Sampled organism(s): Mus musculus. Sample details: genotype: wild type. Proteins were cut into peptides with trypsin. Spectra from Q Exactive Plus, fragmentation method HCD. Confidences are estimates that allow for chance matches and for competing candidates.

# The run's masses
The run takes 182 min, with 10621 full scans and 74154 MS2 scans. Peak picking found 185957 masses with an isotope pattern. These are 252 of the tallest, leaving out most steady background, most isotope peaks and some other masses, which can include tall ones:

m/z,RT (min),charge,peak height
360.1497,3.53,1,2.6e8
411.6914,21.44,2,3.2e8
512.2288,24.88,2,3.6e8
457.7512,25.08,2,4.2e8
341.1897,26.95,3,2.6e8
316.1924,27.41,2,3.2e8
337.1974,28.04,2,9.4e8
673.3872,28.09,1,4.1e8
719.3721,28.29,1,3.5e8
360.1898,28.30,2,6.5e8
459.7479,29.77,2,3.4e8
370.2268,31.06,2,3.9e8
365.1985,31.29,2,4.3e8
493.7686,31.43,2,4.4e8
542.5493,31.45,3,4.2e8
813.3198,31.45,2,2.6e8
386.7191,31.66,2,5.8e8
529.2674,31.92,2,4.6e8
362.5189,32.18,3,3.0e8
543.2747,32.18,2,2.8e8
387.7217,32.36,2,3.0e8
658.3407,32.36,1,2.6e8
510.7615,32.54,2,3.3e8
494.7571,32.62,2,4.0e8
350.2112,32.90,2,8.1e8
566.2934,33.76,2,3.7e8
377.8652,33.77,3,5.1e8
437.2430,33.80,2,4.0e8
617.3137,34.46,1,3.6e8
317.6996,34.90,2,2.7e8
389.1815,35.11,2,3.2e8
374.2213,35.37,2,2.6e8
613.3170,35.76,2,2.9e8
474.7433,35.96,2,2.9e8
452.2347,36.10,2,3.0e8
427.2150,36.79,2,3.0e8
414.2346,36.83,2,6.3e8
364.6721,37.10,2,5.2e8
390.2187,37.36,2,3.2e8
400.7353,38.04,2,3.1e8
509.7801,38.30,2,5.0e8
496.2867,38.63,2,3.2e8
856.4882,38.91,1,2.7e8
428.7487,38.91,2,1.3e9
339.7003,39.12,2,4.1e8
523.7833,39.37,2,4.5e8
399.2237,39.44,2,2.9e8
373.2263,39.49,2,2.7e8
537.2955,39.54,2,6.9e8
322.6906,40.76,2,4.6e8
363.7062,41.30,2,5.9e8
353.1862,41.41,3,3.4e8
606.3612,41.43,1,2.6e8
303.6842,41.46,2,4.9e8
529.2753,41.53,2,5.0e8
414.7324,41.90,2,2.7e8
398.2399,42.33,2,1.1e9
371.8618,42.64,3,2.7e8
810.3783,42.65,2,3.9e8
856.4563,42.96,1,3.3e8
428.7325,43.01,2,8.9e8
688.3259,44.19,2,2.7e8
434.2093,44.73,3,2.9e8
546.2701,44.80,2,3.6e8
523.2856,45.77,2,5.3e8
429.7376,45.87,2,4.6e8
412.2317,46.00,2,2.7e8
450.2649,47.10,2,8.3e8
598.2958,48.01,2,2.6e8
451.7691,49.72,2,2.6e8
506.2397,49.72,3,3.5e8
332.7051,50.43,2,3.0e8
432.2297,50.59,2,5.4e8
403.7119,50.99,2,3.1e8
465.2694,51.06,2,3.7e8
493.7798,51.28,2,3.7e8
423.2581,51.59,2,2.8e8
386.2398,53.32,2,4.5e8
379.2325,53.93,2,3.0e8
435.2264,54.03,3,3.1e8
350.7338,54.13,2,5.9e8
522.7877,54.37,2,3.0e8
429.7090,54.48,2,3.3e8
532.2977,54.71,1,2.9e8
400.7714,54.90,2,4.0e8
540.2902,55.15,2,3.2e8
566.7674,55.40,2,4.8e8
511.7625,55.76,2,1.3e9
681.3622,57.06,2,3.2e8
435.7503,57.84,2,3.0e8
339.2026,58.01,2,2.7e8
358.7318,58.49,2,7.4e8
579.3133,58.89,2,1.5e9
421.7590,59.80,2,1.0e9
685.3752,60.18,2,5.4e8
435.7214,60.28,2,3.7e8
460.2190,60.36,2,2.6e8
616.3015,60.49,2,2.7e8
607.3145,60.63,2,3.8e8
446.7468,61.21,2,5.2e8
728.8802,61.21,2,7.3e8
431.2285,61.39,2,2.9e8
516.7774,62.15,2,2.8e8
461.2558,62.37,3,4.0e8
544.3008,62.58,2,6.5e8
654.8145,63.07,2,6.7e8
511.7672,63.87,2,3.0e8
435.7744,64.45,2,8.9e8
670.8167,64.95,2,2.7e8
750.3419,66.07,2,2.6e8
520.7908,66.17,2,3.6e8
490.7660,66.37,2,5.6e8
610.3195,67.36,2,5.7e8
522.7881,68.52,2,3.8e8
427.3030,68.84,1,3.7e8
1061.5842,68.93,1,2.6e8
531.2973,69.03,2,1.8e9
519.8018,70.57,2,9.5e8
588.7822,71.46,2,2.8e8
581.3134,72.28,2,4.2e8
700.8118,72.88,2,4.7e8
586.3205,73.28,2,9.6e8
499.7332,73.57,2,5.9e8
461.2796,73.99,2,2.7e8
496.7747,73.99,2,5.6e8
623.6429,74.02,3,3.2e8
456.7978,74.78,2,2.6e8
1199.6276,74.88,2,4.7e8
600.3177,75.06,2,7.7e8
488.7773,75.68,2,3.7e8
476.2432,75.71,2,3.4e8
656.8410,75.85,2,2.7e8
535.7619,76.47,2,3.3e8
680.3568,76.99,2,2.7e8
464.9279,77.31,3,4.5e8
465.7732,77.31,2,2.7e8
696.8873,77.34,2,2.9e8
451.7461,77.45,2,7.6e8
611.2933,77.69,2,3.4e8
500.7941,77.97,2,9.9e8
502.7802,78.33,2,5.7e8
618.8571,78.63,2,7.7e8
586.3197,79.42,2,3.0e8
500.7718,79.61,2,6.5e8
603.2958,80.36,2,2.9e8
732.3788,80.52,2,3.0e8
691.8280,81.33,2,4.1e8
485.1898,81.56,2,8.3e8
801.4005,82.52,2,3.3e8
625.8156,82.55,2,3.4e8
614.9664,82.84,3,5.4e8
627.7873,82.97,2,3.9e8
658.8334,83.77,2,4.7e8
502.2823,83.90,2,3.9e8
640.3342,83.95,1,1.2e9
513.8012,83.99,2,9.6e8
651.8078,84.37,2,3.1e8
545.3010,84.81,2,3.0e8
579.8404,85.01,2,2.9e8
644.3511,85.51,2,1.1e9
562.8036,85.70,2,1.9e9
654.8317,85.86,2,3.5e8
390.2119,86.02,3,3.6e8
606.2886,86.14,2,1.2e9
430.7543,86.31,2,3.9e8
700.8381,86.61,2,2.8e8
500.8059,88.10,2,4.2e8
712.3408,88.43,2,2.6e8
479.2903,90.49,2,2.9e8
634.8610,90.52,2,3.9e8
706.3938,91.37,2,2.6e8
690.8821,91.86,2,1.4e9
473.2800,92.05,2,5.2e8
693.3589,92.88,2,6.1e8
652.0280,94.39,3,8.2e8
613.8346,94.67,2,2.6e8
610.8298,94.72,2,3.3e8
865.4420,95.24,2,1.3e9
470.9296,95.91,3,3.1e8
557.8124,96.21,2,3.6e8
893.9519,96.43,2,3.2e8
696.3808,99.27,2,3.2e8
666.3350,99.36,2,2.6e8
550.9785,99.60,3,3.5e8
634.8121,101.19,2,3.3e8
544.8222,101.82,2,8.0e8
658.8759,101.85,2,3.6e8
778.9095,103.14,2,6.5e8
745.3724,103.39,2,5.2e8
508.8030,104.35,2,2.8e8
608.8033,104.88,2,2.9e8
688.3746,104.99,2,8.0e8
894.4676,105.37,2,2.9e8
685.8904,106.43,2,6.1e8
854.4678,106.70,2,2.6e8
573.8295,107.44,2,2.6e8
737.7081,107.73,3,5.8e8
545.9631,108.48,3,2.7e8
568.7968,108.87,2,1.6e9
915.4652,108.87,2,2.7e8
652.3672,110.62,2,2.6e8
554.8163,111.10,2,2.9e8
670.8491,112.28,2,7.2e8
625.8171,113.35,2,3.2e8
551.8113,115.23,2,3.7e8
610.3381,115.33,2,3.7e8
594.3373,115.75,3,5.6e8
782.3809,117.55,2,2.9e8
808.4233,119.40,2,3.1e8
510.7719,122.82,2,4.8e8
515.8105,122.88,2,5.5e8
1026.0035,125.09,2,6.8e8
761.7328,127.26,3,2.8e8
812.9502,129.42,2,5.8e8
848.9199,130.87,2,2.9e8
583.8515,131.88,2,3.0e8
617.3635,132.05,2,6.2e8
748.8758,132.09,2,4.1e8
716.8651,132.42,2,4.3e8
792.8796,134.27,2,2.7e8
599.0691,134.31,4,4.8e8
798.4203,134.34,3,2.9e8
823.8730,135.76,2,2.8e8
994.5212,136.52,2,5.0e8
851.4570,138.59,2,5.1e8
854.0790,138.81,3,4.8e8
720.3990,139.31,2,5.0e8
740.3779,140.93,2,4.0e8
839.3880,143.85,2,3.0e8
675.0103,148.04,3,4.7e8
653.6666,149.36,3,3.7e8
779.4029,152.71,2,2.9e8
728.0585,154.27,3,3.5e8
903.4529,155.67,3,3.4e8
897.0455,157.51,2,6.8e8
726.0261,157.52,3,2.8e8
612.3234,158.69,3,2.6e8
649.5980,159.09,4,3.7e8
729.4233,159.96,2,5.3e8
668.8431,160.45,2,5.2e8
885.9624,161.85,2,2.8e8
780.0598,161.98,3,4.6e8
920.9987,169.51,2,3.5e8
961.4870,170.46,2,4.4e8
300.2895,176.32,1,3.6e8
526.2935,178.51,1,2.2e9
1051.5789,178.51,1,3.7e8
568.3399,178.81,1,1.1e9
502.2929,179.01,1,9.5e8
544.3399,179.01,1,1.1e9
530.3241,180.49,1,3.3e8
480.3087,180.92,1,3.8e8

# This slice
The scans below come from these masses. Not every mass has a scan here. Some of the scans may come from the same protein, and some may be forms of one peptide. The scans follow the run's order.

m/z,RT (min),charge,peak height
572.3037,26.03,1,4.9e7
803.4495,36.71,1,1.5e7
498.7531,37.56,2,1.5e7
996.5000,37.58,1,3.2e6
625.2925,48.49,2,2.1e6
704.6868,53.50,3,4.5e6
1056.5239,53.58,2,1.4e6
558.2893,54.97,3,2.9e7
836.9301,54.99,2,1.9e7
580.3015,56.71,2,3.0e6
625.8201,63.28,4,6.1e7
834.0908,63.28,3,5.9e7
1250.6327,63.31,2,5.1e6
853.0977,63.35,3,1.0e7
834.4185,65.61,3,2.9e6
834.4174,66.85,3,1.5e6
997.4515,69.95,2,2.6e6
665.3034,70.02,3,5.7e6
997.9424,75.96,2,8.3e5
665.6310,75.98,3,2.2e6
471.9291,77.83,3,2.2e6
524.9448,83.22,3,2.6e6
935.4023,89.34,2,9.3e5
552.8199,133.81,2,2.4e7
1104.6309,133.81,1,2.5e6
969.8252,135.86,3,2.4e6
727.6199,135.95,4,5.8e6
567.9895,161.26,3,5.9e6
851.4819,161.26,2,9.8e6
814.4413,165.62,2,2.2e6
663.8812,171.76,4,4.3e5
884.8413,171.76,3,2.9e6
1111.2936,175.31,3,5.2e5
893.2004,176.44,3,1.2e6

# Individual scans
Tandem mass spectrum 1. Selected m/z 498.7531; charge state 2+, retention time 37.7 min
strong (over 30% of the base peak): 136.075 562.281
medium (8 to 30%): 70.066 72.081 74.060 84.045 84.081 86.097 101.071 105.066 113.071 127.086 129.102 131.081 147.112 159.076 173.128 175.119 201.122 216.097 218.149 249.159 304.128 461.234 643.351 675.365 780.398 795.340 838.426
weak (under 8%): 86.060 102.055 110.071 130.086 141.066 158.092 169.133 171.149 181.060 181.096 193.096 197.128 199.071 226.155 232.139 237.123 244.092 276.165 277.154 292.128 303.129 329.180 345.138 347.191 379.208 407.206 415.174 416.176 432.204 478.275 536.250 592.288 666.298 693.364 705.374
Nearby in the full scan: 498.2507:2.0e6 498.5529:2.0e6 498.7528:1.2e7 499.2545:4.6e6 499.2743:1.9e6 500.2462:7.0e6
Peak annotations: y1+ = 147.112, y2+ = 218.149, y3+ = 347.191, y4+ = 461.234, y5+ = 562.281, y6+ = 675.365, y7+ = 838.426, b2+ = 159.076, y1-H2O+ = 129.102, y1-NH3+ = 130.086, y2-NH3+ = 201.122, y3-H2O+ = 329.180, b2-H2O+ = 141.066, b3-H2O+ = 304.128, a2+ = 131.081, internal TN = 216.097, internal NE = 244.092, internal YL-CO = 249.159, internal YL = 277.154, internal TNE = 345.138, internal TNEA = 416.176, immonium T = 74.060, immonium E-H2O = 84.045, immonium K-NH3 = 84.081, immonium L/I = 86.097, immonium E = 102.055, immonium Y = 136.075
Ranking:
1) GTYLTNEAK: very high, 99%

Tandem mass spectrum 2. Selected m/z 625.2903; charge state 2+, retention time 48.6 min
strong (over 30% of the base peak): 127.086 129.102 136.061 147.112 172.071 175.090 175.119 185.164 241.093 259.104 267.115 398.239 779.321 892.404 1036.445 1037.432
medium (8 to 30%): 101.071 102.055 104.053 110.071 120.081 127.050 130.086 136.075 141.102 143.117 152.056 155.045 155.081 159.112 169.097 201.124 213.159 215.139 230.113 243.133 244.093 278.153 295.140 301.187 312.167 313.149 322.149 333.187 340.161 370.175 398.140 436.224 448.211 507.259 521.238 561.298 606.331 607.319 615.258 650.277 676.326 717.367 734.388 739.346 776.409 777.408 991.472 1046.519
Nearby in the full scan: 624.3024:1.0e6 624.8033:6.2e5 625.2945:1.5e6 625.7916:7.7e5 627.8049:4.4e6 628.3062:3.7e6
Peak annotations: y1+ = 147.112, y2+ = 278.153, y4+ = 521.238, y5+ = 650.277, y6+ = 779.321, y7+ = 892.404, y8+ = 991.472, b2+ = 172.071, b3+ = 259.104, y1-H2O+ = 129.102, y1-NH3+ = 130.086, b2-NH3+ = 155.045, b3-H2O+ = 241.093, b4-H2O+ = 340.161, immonium E = 102.055, immonium M = 104.053
Ranking:
1) GNSVIEENEMK: very high, 99%

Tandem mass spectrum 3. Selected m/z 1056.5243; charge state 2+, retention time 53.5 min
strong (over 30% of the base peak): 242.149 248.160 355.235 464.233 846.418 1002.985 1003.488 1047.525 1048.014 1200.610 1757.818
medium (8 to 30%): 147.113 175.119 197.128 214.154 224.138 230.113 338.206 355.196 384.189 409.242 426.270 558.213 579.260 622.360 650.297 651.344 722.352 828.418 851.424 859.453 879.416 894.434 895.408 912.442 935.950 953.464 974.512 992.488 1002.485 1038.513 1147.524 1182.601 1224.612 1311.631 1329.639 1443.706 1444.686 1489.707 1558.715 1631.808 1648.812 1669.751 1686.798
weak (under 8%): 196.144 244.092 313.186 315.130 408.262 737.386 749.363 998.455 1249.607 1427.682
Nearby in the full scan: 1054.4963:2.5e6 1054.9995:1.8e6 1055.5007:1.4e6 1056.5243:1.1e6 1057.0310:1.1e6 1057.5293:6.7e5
Peak annotations: y1+ = 147.113, y2+ = 248.160, y4+ = 464.233, y5+ = 579.260, y6+ = 650.297, y7+ = 749.363, y8+ = 846.418, y9+ = 974.512, y11+ = 1200.610, y12+ = 1329.639, y13+ = 1443.706, y13++ = 722.352, y14+ = 1558.715, y15+ = 1686.798, y16+ = 1757.818, y16++ = 879.416, y17++ = 935.950, y18++ = 992.488, b2+ = 242.149, b3+ = 355.235, b4+ = 426.270, b8+ = 912.442, b15+ = 1648.812, y8-H2O+ = 828.418, y11-H2O+ = 1182.601, y12-H2O+ = 1311.631, y15-NH3+ = 1669.751, b2-H2O+ = 224.138, b3-NH3+ = 338.206, b4-H2O+ = 408.262, b4-NH3+ = 409.242, b6-H2O+ = 651.344, b8-H2O+ = 894.434, b8-NH3+ = 895.408, b11-NH3+ = 1249.607, b15-NH3+ = 1631.808, a2+ = 214.154, p-H2O++ = 1047.525, p-NH3++ = 1048.014, internal PV = 197.128, internal QD = 244.092, internal IAQ = 313.186, internal AQD = 315.130, internal PEK = 355.196
Ranking:
1) QLIAQDNEPEKPVADSETK: very high, 99%

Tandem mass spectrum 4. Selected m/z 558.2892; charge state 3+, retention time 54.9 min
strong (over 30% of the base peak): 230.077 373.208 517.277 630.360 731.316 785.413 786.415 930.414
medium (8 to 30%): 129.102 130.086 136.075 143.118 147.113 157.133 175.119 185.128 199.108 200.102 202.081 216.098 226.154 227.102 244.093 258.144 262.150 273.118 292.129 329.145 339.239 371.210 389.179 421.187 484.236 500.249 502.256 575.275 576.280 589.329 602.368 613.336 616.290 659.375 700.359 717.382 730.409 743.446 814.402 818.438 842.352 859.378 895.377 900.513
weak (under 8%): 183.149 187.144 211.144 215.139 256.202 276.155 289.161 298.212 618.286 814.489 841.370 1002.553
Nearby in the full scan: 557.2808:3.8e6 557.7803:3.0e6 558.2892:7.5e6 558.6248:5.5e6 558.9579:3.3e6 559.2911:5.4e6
Peak annotations: y1+ = 147.113, y2+ = 276.155, y3+ = 373.208, y5+ = 616.290, y6+ = 731.316, y7+ = 859.378, y8+ = 930.414, b2+ = 226.154, b4+ = 517.277, b5+ = 630.360, b6+ = 743.446, y1-H2O+ = 129.102, y1-NH3+ = 130.086, y2-H2O+ = 258.144, y4-H2O+ = 484.236, y7-H2O+ = 841.370, y7-NH3+ = 842.352, y7-H2O++ = 421.187, b3-H2O+ = 371.210, b4-NH3+ = 500.249, b5-NH3+ = 613.336, a5+ = 602.368, internal IA-CO = 157.133, internal IA = 185.128, internal EP-CO = 199.108, internal AQ = 200.102, internal DN-CO = 202.081, internal QD-CO = 216.098, internal EP = 227.102, internal DN = 230.077, internal QD = 244.093, internal YQ = 292.129, internal LIA = 298.212, internal PYQ = 389.179, immonium Y = 136.075
Ranking:
1) KPYQLIAQDNEPEK: very high, 99%

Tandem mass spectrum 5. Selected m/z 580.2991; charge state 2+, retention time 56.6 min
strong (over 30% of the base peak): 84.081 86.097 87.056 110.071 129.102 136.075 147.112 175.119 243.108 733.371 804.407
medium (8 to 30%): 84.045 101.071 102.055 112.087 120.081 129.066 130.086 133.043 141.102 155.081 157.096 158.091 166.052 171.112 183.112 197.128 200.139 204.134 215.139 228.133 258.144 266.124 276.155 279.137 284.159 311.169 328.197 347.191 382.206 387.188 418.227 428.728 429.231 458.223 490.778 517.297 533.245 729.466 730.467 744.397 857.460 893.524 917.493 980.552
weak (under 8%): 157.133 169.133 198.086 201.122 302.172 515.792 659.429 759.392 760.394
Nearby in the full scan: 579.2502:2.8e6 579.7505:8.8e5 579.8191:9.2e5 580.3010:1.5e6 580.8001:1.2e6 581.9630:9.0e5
Peak annotations: y1+ = 147.112, y2+ = 276.155, y3+ = 347.191, y4+ = 418.227, y5+ = 517.297, y7+ = 733.371, y8+ = 804.407, y9+ = 917.493, b2+ = 129.066, b3+ = 243.108, y1-H2O+ = 129.102, y1-NH3+ = 130.086, y2-H2O+ = 258.144, a2+ = 101.071, internal ASEV = 387.188, immonium E-H2O = 84.045, immonium K-NH3 = 84.081, immonium L/I = 86.097, immonium N = 87.056, immonium E = 102.055
Ranking:
1) GANIASEVAAEK: very high, 99%

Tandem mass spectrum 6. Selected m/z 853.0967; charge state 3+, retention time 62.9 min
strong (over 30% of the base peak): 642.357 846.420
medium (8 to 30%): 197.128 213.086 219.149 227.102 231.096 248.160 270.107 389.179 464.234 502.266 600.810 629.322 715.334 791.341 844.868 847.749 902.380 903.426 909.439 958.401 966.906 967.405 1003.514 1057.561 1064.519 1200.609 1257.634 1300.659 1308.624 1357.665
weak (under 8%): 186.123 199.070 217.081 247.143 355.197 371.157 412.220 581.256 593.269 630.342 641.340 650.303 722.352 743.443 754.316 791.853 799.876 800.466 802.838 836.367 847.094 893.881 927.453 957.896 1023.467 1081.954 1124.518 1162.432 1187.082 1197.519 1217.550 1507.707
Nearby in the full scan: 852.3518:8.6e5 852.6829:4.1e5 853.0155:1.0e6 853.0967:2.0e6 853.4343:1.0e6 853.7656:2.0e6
Peak annotations: y2+ = 248.160, y4+ = 464.234, y6+ = 650.303, y8+ = 846.420, y11+ = 1200.609, y11++ = 600.810, y13++ = 722.352, b6+ = 800.466, b11+ = 1357.665, p-H2O+++ = 847.094, internal PEK = 355.197, internal PYQ = 389.179, internal PYQL = 502.266
Ranking:
1) K(cam)PYQLIAQDNEPEKPVADSETK: very low, 20%
2) (cam)-KPYQLIAQDNEPEKPVADSETK: very low, 10%
3) KPYQLIAQDNEPEK(cam)PVADSETK: very low, 5%
4) none of these: moderate, 65%

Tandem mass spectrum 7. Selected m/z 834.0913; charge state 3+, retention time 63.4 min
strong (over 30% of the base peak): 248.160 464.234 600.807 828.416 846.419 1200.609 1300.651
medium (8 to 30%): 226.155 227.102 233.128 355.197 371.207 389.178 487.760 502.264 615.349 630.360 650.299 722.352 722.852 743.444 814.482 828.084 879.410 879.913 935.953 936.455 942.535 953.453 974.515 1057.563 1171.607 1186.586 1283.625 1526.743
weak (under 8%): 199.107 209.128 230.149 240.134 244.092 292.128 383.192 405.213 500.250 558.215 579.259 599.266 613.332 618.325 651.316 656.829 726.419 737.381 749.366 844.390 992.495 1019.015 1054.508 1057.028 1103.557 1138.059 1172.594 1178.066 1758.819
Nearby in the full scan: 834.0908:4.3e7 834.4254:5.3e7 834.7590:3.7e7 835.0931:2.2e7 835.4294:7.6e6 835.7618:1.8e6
Relative to scan 3, this peptide measures about 388.22 Da heavier. The peaks in common include that scan's y7+, y8+, y9+, y11+, y13++, y16++, y17++ and y18++. Moved by the same mass: that scan's b2+ to 630.360 (b5+ here), b3+ to 743.444 (b6+ here), b4+ to 814.482 (b7+ here), b8+ to 1300.651 (b11+ here).
Peak annotations: y2+ = 248.160, y4+ = 464.234, y5+ = 579.259, y6+ = 650.299, y7+ = 749.366, y8+ = 846.419, y9+ = 974.515, y9++ = 487.760, y10+ = 1103.557, y11+ = 1200.609, y11++ = 600.807, y13++ = 722.352, y16++ = 879.410, y17++ = 935.953, y18++ = 992.495, y20++ = 1138.059, y21++ = 1186.586, b2+ = 226.155, b5+ = 630.360, b6+ = 743.444, b7+ = 814.482, b8+ = 942.535, b9+ = 1057.563, b10+ = 1171.607, b11+ = 1300.651, b13+ = 1526.743, b18++ = 1019.015, y2-H2O+ = 230.149, y21-NH3++ = 1178.066, b2-NH3+ = 209.128, b3-H2O+ = 371.207, b4-NH3+ = 500.250, b5-NH3+ = 613.332, b6-NH3+ = 726.419, b11-NH3+ = 1283.625, p-H2O+++ = 828.084, p-NH3+++ = 828.416, internal EP-CO = 199.107, internal EP = 227.102, internal QD = 244.092, internal YQ = 292.128, internal PEK = 355.197, internal PVAD = 383.192, internal YQL = 405.213, internal PYQL = 502.264, internal PVADSE = 599.266, internal PYQLI = 615.349, y13++ M+1 = 722.852, y16++ M+1 = 879.913, y17++ M+1 = 936.455
Ranking:
1) KPYQLIAQDNEPEKPVADSETK: very high, 99%

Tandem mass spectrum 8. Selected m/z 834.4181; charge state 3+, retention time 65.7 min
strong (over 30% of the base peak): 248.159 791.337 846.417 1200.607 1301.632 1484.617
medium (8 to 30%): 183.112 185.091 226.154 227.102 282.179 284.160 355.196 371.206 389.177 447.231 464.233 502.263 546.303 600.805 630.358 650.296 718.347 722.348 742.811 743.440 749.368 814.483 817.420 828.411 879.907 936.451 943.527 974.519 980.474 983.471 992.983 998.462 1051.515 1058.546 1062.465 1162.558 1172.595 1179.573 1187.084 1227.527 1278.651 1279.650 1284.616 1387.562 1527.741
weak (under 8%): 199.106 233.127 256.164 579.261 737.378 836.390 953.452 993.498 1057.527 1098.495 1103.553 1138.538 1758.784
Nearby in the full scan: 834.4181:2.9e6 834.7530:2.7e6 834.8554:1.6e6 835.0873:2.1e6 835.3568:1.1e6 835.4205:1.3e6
Relative to scan 7, the neutral mass is about 0.98 Da heavier. Shared peaks include scan 7's y6+, y7+, y8+, y9+, y10+, y11+, y11++ and y13++. Moved by the same mass: that scan's b8+ to 943.527, b9+ to 1058.546, b10+ to 1172.595, b11+ to 1301.632, b13+ to 1527.741.
Peak annotations: y2+ = 248.159, y4+ = 464.233, y5+ = 579.261, y6+ = 650.296, y7+ = 749.368, y8+ = 846.417, y9+ = 974.519, y10+ = 1103.553, y11+ = 1200.607, y11++ = 600.805, y13++ = 722.348, y16+ = 1758.784, y16++ = 879.907, y17++ = 936.451, y18++ = 992.983, y20++ = 1138.538, y21++ = 1187.084, b2+ = 226.154, b5+ = 630.358, b6+ = 743.440, b7+ = 814.483, b8+ = 943.527, b9+ = 1058.546, b10+ = 1172.595, b11+ = 1301.632, b13+ = 1527.741, b14++ = 828.411, b3-H2O+ = 371.206, b11-NH3+ = 1284.616, internal EP-CO = 199.106, internal EP = 227.102, internal PEK = 355.196, internal PYQL = 502.263
Ranking:
1) KPYQLIAQ(deam)DNEPEKPVADSETK: very high, 98%

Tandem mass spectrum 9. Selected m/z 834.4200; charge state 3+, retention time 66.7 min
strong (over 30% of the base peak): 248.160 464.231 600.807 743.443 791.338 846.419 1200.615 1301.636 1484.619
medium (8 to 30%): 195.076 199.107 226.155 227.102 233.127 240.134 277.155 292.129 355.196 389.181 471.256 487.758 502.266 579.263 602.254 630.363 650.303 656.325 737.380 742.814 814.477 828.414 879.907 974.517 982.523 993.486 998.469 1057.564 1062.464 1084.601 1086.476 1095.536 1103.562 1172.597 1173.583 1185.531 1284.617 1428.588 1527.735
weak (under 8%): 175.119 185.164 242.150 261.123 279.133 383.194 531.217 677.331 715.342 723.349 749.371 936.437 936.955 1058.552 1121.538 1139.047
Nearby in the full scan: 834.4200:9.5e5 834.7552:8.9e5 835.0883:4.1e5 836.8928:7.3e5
The same precursor as scan 8. A modification may sit on another residue here, which would move the fragments between the two sites. Shared peaks include that scan's y7+, y8+, y9+, y10+, y11+, y11++, y16++ and y17++.
Peak annotations: y2+ = 248.160, y4+ = 464.231, y5+ = 579.263, y6+ = 650.303, y7+ = 749.371, y8+ = 846.419, y9+ = 974.517, y9++ = 487.758, y10+ = 1103.562, y11+ = 1200.615, y11++ = 600.807, y16++ = 879.907, y17++ = 936.437, b2+ = 226.155, b5+ = 630.363, b6+ = 743.443, b7+ = 814.477, b9+ = 1057.564, b10+ = 1172.597, b11+ = 1301.636, b13+ = 1527.735, b14++ = 828.414, y12-H2O++ = 656.325, b11-NH3+ = 1284.617, internal EP-CO = 199.107, internal EP = 227.102, internal PY-CO = 233.127, internal QL = 242.150, internal PY = 261.123, internal YQ = 292.129, internal PEK = 355.196, internal PVAD = 383.194, internal PYQ = 389.181, internal PYQL = 502.266
Ranking:
1) KPYQLIAQDN(deam)EPEKPVADSETK: low, 60%
2) KPYQLIAQ(deam)DNEPEKPVADSETK: very low, 35%

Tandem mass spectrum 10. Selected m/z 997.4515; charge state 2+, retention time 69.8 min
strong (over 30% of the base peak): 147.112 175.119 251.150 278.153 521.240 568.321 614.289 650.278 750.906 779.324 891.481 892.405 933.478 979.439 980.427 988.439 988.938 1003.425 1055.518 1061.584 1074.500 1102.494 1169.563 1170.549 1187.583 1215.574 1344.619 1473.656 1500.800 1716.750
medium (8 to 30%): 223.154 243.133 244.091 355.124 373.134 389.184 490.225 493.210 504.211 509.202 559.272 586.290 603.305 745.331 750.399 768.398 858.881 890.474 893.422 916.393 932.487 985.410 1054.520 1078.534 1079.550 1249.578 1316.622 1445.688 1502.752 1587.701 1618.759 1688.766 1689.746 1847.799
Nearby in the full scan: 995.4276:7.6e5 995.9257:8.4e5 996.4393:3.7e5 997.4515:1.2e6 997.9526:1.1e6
Relative to scan 2, this peptide measures about 744.32 Da heavier. The peaks in common include that scan's y1+, y2+, y4+, y5+, y6+ and y7+. Shifted by that mass: that scan's b2+ to 916.393 (b8+ here), b3+ to 1003.425 (b9+ here).
Peak annotations: y1+ = 147.112, y2+ = 278.153, y4+ = 521.240, y5+ = 650.278, y6+ = 779.324, y7+ = 892.405, y11+ = 1249.578, b5+ = 614.289, b6+ = 745.331, b8+ = 916.393, b9+ = 1003.425, b10+ = 1102.494, b11+ = 1215.574, b12+ = 1344.619, b13+ = 1473.656, b14+ = 1587.701, b15+ = 1716.750, b15++ = 858.881, b16+ = 1847.799, y3-H2O+ = 389.184, y4-NH3+ = 504.211, b9-H2O+ = 985.410, b9-H2O++ = 493.210, a5+ = 586.290, a10+ = 1074.500, a11+ = 1187.583, a12+ = 1316.622, p-H2O++ = 988.439, p-NH3++ = 988.938, internal IE = 243.133, internal EN = 244.091, internal EEN-H2O = 355.124, internal EEN = 373.134
Ranking:
1) NRDVEMGNSVIEENEMK: very high, 99%

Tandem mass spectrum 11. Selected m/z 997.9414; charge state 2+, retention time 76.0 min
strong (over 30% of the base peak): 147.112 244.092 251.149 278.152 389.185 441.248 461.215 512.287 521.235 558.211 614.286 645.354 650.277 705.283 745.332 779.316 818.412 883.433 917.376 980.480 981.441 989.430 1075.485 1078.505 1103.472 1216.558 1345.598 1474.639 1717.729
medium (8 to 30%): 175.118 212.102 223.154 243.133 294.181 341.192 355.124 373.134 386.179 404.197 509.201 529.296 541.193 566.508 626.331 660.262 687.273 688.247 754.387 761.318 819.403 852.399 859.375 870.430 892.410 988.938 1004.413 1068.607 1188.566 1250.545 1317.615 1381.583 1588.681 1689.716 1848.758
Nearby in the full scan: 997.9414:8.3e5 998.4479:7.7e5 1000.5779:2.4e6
Compared with scan 10, this peptide measures about 0.98 Da heavier. The peaks in common include scan 10's b5+, b6+, y1+, y2+, y4+, y5+, y6+ and y7+. Moved by the same mass: scan 10's b8+ to 917.376, b9+ to 1004.413, b10+ to 1103.472, b11+ to 1216.558, b12+ to 1345.598.
Peak annotations: y1+ = 147.112, y2+ = 278.152, y4+ = 521.235, y5+ = 650.277, y6+ = 779.316, y7+ = 892.410, y9+ = 1078.505, y11+ = 1250.545, y12+ = 1381.583, b3+ = 386.179, b5+ = 614.286, b6+ = 745.332, b8+ = 917.376, b9+ = 1004.413, b10+ = 1103.472, b11+ = 1216.558, b12+ = 1345.598, b13+ = 1474.639, b14+ = 1588.681, b15+ = 1717.729, b15++ = 859.375, b16+ = 1848.758, y3-H2O+ = 389.185, y6-H2O+ = 761.318, a10+ = 1075.485, a11+ = 1188.566, p-H2O++ = 988.938, p-NH3++ = 989.430, internal IE = 243.133, internal EN = 244.092, internal EEN-H2O = 355.124, internal EEN = 373.134
Ranking:
1) NRDVEMGN(deam)SVIEENEMK: very high, 99%

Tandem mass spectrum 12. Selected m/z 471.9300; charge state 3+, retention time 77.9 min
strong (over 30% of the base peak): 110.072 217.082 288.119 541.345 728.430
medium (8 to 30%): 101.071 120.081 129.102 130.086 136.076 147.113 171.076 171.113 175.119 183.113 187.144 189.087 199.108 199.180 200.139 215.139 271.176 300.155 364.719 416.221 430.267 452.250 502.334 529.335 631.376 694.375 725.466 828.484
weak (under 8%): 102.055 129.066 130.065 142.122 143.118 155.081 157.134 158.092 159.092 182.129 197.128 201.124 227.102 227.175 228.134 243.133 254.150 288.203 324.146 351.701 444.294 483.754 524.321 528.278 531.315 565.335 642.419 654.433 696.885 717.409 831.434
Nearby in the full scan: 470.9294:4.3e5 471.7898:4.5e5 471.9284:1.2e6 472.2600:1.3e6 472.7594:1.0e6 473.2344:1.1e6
Peak annotations: y1+ = 147.113, y4+ = 430.267, y5+ = 531.315, y6+ = 694.375, y7+ = 831.434, y7++ = 416.221, b2+ = 228.134, y1-H2O+ = 129.102, y1-NH3+ = 130.086, y9-H2O++ = 528.278, b4-H2O+ = 452.250, b5-H2O+ = 565.335, b6-H2O++ = 351.701, b8-H2O++ = 483.754, a1+ = 101.071, a2+ = 200.139, immonium E = 102.055, immonium H = 110.072, immonium Y = 136.076
Ranking:
1) QVLEIHYTPSVK: very high, 99%

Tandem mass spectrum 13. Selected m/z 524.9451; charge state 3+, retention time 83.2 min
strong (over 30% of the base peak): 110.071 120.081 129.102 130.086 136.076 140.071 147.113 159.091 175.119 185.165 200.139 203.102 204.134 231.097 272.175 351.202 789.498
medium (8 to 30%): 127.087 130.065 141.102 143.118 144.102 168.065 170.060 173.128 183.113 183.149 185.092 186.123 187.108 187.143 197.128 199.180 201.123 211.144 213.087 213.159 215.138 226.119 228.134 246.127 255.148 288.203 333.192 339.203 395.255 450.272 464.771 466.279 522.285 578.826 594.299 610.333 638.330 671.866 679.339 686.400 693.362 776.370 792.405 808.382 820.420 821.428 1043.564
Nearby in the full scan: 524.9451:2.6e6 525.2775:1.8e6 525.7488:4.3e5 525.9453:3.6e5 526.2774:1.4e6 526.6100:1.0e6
Peak annotations: y1+ = 147.113, y2+ = 204.134, y3+ = 351.202, y4+ = 450.272, y6+ = 686.400, y8++ = 464.771, y9+ = 1043.564, y9++ = 522.285, y10++ = 578.826, y11++ = 671.866, b2+ = 231.097, y1-H2O+ = 129.102, y1-NH3+ = 130.086, y2-H2O+ = 186.123, y2-NH3+ = 187.108, y3-H2O+ = 333.192, b2-H2O+ = 213.087, a2+ = 203.102, immonium H = 110.071, immonium F = 120.081, immonium W = 159.091
Ranking:
1) TEWLDGK(cam)HVVFGK: moderate, 70%
2) none of these: very low, 30%

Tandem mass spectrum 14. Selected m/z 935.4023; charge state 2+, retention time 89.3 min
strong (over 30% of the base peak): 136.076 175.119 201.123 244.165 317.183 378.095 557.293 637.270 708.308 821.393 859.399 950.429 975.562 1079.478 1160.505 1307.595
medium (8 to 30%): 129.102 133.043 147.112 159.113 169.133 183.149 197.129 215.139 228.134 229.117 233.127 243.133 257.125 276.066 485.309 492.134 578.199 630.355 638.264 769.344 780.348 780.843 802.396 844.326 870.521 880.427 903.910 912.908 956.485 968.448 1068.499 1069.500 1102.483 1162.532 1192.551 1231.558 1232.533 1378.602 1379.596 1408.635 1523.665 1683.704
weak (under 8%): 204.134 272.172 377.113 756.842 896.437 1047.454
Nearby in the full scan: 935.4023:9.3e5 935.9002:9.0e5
Peak annotations: y1+ = 175.119, y5+ = 637.270, y6+ = 708.308, y7+ = 821.393, y8+ = 950.429, y9+ = 1079.478, y10+ = 1192.551, y11+ = 1307.595, y12+ = 1408.635, y13+ = 1523.665, y14+ = 1683.704, a2+ = 159.113, internal C(cam)DT = 377.113, immonium C(cam) = 133.043
Ranking:
1) SVC(cam)DTDIEELASNC(cam)TR: very high, 99%
Likely co-fragmented peptide: DDM(ox)IFEDC(cam)GNVPSEPK/2 at m/z 934.89, with y1+ = 147.112, y2+ = 244.165, b3+ = 378.095, y5+ = 557.293, y10+ = 1102.483, y12+ = 1378.602

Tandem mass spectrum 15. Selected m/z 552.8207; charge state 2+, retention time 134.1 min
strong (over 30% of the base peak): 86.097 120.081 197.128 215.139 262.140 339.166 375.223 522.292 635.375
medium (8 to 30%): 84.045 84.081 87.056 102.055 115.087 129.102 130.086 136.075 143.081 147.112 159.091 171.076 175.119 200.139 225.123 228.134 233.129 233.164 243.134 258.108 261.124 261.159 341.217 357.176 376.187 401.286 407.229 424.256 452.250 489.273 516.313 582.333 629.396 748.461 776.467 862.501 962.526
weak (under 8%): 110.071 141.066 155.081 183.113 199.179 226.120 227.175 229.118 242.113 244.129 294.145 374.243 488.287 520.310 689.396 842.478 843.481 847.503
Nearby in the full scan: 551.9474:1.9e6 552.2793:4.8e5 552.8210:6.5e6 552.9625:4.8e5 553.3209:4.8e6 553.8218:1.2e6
Peak annotations: y1+ = 147.112, y2+ = 262.140, y3+ = 375.223, y4+ = 522.292, y5+ = 635.375, y6+ = 748.461, y7+ = 862.501, b2+ = 243.134, b3+ = 357.176, y1-H2O+ = 129.102, y1-NH3+ = 130.086, y2-H2O+ = 244.129, b2-H2O+ = 225.123, b3-H2O+ = 339.166, b4-H2O+ = 452.250, a1+ = 102.055, a2+ = 215.139, internal IL-CO = 199.179, internal LN-CO = 200.139, internal IL = 227.175, internal LN = 228.134, internal LN(deam) = 229.118, internal LF-CO = 233.164, internal LF = 261.159, internal LNI = 341.217, internal ILF = 374.243, internal FLN(deam) = 376.187, internal NILF = 488.287, internal LFLN(deam) = 489.273, immonium E-H2O = 84.045, immonium K-NH3 = 84.081, immonium L/I = 86.097, immonium N = 87.056, immonium F = 120.081
Ranking:
1) ELNILFLN(deam)K: very high, 99%

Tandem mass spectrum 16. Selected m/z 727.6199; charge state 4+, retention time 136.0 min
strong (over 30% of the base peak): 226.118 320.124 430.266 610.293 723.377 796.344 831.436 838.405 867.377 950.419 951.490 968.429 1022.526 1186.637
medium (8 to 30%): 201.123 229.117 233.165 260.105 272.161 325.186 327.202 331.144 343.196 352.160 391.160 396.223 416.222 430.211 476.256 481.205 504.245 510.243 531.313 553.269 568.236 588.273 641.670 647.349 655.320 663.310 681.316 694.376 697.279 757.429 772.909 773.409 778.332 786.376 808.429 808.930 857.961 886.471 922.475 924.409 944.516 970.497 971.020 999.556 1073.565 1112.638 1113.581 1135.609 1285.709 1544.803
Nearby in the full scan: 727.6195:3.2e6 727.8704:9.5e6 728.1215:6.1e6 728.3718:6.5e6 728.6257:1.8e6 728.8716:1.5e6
Compared with scan 12, this peptide measures about 1493.68 Da heavier. Recurring here: scan 12's y4+, y5+, y6+, y7+ and y7++.
Peak annotations: y4+ = 430.266, y5+ = 531.313, y6+ = 694.376, y7+ = 831.436, y7++ = 416.222, y8+ = 944.516, y9+ = 1073.565, y10+ = 1186.637, y10+++ = 396.223, y11+ = 1285.709, y13+ = 1544.803, y13++ = 772.909, y14++ = 808.429, y15++ = 857.961, y17+++ = 647.349, b3+ = 352.160, b4+ = 481.205, b5+ = 568.236, b6+ = 681.316, b7+ = 796.344, b8+ = 867.377, b9+ = 968.429, b6-H2O+ = 663.310, b7-H2O+ = 778.332, b9-H2O+ = 950.419, b11-H2O++ = 588.273, internal PQV = 325.186, internal AMQ = 331.144, internal QVAM = 430.211, internal PQVAMQ = 655.320, y13++ M+1 = 773.409, y14++ M+1 = 808.930
Ranking:
1) VDHESLN(deam)ATPQVAMQVLEIHYTPSVK: very high, 99%

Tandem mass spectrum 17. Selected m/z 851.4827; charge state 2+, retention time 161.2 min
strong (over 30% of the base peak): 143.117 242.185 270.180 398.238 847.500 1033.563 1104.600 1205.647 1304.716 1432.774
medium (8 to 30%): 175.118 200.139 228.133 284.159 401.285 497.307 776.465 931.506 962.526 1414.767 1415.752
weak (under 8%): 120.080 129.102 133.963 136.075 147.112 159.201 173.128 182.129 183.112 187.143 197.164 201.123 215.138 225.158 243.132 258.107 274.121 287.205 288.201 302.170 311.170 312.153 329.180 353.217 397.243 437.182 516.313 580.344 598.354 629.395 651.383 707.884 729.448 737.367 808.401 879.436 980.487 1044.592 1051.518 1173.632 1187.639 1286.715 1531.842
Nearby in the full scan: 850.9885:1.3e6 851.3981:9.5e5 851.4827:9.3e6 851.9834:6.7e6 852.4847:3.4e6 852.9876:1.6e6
Peak annotations: y1+ = 175.118, y2+ = 288.201, y3+ = 401.285, y4+ = 516.313, y5+ = 629.395, y6+ = 776.465, y7+ = 847.500, y8+ = 962.526, y9+ = 1033.563, y10+ = 1104.600, y11+ = 1205.647, y12+ = 1304.716, y13+ = 1432.774, y14+ = 1531.842, b2+ = 270.180, b3+ = 398.238, b4+ = 497.307, b5+ = 598.354, y11-H2O+ = 1187.639, y12-H2O+ = 1286.715, y13-NH3+ = 1415.752, y13-H2O++ = 707.884, b5-H2O+ = 580.344, b6-H2O+ = 651.383, a1+ = 143.117, a2+ = 242.185, internal VT-CO = 173.128, internal VT-H2O = 183.112, internal VQ-CO = 200.139, internal VT = 201.123, internal VQ = 228.133, internal AAD = 258.107, internal QVT-H2O = 311.170, internal QVT = 329.180, immonium F = 120.080
Ranking:
1) (cam)-IVQVTAADAFLDLIR: high, 85%
2) none of these: very low, 15%

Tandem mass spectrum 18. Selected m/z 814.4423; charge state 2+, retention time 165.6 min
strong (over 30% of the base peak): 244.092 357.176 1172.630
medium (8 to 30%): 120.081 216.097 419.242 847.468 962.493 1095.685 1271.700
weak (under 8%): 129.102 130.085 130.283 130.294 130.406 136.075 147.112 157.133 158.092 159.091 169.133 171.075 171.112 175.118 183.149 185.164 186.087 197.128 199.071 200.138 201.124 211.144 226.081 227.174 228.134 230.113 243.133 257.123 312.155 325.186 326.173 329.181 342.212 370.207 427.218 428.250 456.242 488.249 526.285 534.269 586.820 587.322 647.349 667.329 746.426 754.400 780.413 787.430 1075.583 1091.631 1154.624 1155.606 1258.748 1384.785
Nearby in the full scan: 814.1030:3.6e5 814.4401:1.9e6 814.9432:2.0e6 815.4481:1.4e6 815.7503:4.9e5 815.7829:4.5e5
Peak annotations: y1+ = 175.118, y3+ = 419.242, y4+ = 534.269, y5+ = 647.349, y6+ = 746.426, y7+ = 847.468, y8+ = 962.493, y9+ = 1075.583, y10+ = 1172.630, y10++ = 586.820, y11+ = 1271.700, y12+ = 1384.785, b2+ = 244.092, b3+ = 357.176, b4+ = 456.242, y1-NH3+ = 158.092, y10-H2O+ = 1154.624, y10-NH3+ = 1155.606, b2-H2O+ = 226.081, a2+ = 216.097, a3+ = 329.181, a4+ = 428.250, internal VP-CO = 169.133, internal PL-CO = 183.149, internal VP = 197.128, internal TV = 201.124, internal PL = 211.144, internal EL = 243.133, internal PLDT = 427.218, internal PLDTV = 526.285, y10++ M+1 = 587.322
Ranking:
1) (cam)-GELVPLDTVLDMLR: moderate, 70%
2) none of these: very low, 30%

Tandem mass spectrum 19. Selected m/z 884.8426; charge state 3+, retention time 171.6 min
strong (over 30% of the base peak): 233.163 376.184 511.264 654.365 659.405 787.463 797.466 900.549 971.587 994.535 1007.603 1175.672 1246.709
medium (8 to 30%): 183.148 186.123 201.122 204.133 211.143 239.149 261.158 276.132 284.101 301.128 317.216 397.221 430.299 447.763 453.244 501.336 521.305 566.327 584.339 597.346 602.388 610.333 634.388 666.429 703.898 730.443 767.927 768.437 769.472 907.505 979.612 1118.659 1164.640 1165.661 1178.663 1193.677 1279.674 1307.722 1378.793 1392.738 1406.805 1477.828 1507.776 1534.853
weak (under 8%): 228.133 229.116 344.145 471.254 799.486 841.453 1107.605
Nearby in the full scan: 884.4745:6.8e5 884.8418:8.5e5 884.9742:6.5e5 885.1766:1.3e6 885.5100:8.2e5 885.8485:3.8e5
Peak annotations: y2+ = 204.133, y3+ = 317.216, y4+ = 430.299, y5+ = 501.336, y6+ = 602.388, y7+ = 659.405, y8+ = 730.443, y9+ = 787.463, y10+ = 900.549, y11+ = 971.587, y12+ = 1118.659, y13+ = 1175.672, y14+ = 1246.709, b6+ = 666.429, b7+ = 797.466, b8++ = 447.763, b9+ = 1007.603, b10+ = 1193.677, b10++ = 597.346, b11+ = 1307.722, b11++ = 654.365, b12++ = 703.898, b13+ = 1477.828, b14+ = 1534.853, b14++ = 767.927, b15++ = 841.453, y2-H2O+ = 186.123, b2-NH3+ = 239.149, a7+ = 769.472, a9+ = 979.612, internal PL-CO = 183.148, internal TV = 201.122, internal PL = 211.143, internal VAG = 228.133, internal AGF = 276.132, internal WN = 301.128, internal PLW = 397.221, internal PLWN = 511.264, internal PLWNV = 610.333
Ranking:
1) VRPTVLMPLWNVAGFALGAGTALLGK: very high, 99%

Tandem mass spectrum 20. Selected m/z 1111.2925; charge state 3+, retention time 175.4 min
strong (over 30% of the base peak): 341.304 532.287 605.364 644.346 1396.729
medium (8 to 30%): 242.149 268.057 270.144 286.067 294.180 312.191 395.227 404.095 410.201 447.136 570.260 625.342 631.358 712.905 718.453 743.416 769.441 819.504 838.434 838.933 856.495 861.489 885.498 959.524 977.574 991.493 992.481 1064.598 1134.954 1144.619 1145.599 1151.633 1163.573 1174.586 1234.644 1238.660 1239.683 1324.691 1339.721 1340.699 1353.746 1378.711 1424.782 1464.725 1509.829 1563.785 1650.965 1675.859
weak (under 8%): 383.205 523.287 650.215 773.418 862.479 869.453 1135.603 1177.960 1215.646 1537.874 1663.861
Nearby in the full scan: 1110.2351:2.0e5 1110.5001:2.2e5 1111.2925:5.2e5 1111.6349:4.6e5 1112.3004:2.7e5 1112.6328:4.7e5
Peak annotations: y2+ = 294.180, y3+ = 395.227, y5+ = 605.364, y6+ = 718.453, y7+ = 819.504, y9+ = 977.574, y10+ = 1064.598, y11+ = 1151.633, y12+ = 1238.660, y13+ = 1339.721, y14+ = 1396.729, y15+ = 1509.829, b5+ = 625.342, b7+ = 885.498, b12+ = 1353.746, b13+ = 1424.782, b13++ = 712.905, b14+ = 1537.874, b14++ = 769.441, b15+ = 1650.965, y14-H2O+ = 1378.711, y17-H2O+ = 1663.861, internal LQ = 242.149, internal TLP = 312.191, internal PWV = 383.205
Ranking:
1) KNPWVFIGGLLQALITALGTSSSSATLPITFK: very high, 99%

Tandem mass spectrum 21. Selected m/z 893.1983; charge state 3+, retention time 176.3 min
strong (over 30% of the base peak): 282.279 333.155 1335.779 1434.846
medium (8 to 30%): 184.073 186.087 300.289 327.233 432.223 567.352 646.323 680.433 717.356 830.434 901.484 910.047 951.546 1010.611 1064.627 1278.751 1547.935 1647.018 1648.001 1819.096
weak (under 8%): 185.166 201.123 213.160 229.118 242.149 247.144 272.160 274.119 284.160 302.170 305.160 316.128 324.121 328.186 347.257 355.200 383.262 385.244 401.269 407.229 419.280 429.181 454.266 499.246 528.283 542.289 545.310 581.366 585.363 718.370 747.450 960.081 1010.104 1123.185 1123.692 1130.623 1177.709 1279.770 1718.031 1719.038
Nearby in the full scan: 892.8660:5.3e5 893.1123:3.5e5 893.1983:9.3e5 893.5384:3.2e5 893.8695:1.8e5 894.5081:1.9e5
Peak annotations: y3+ = 407.229, y6+ = 747.450, y8+ = 951.546, y9+ = 1064.627, y10+ = 1177.709, y11+ = 1278.751, y12+ = 1335.779, y13+ = 1434.846, y14+ = 1547.935, y15+ = 1647.018, y16+ = 1718.031, y17+ = 1819.096, y17++ = 910.047, y19++ = 1010.104, y21++ = 1123.185, b2+ = 186.087, b3+ = 333.155, b4+ = 432.223, b5+ = 545.310, b3-NH3+ = 316.128, b5-NH3+ = 528.283, a3+ = 305.160, internal VL-CO = 185.166, internal TV = 201.123, internal VL = 213.160, internal FV = 247.144, internal VTA = 272.160, internal TVT-H2O = 284.160, internal TVT = 302.170, internal TAVI = 385.244, y19++ M+1 = 1010.611, y21++ M+1 = 1123.692, y16+ M+1 = 1719.038
Ranking:
1) NAFVLLTVTAVIVGTILGFALRPYK isolated at M+1: very high, 99%

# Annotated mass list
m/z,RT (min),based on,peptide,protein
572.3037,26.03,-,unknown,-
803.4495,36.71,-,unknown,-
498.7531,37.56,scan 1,GTYLTNEAK,Cadm2
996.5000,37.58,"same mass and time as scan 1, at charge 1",GTYLTNEAK,Cadm2
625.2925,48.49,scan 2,GNSVIEENEMK,Slc1a3
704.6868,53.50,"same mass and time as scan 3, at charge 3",QLIAQDNEPEKPVADSETK,Slc1a3
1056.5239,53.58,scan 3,QLIAQDNEPEKPVADSETK,Slc1a3
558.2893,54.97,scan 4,KPYQLIAQDNEPEK,Slc1a3
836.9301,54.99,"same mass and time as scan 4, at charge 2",KPYQLIAQDNEPEK,Slc1a3
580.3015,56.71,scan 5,GANIASEVAAEK,Gpd1l
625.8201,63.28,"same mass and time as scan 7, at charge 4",KPYQLIAQDNEPEKPVADSETK,Slc1a3
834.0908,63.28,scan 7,KPYQLIAQDNEPEKPVADSETK,Slc1a3
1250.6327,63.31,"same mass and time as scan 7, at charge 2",KPYQLIAQDNEPEKPVADSETK,Slc1a3
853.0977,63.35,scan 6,K(cam)PYQLIAQDNEPEKPVADSETK (only a guess),"Slc1a3, if the peptide is right"
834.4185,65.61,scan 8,KPYQLIAQ(deam)DNEPEKPVADSETK,Slc1a3
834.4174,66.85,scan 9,KPYQLIAQDN(deam)EPEKPVADSETK (site uncertain),Slc1a3
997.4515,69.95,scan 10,NRDVEMGNSVIEENEMK,Slc1a3
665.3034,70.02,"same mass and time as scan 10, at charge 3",NRDVEMGNSVIEENEMK,Slc1a3
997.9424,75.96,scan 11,NRDVEMGN(deam)SVIEENEMK,Slc1a3
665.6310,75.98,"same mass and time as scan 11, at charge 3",NRDVEMGN(deam)SVIEENEMK,Slc1a3
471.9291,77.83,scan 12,QVLEIHYTPSVK,Cadm2
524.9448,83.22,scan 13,TEWLDGK(cam)HVVFGK (uncertain),"Ppia, if the peptide is right"
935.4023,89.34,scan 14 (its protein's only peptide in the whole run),SVC(cam)DTDIEELASNC(cam)TR,Fbxl4 (rests on one peptide)
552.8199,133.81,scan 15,ELNILFLN(deam)K,Cadm2
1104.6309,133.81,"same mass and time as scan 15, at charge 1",ELNILFLN(deam)K,Cadm2
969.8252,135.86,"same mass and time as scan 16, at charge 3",VDHESLN(deam)ATPQVAMQVLEIHYTPSVK,Cadm2
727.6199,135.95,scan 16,VDHESLN(deam)ATPQVAMQVLEIHYTPSVK,Cadm2
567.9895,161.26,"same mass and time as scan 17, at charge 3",(cam)-IVQVTAADAFLDLIR,Slc1a3
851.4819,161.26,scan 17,(cam)-IVQVTAADAFLDLIR,Slc1a3
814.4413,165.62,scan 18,(cam)-GELVPLDTVLDMLR (uncertain),"Ak1, if the peptide is right"
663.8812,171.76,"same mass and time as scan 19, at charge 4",VRPTVLMPLWNVAGFALGAGTALLGK,Coq7
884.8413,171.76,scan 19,VRPTVLMPLWNVAGFALGAGTALLGK,Coq7
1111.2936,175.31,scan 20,KNPWVFIGGLLQALITALGTSSSSATLPITFK,Slc1a3
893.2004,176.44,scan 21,NAFVLLTVTAVIVGTILGFALRPYK isolated at M+1,Slc1a3

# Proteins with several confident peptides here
- Scans 1, 12, 15 and 16: 4 peptides of Cell adhesion molecule 2 (Cadm2, Q8BLQ9). These scans cover residues 205-230, 280-288 and 397-405 of its 435 residues.
- Scans 2, 3, 4, 7, 8, 9, 10, 11, 17, 20 and 21: 8 peptides of Excitatory amino acid transporter 1 (Slc1a3, P56564). These scans cover residues 48-72, 161-175, 343-374 and 504-542 of its 543 residues. Scan 6 may belong here too.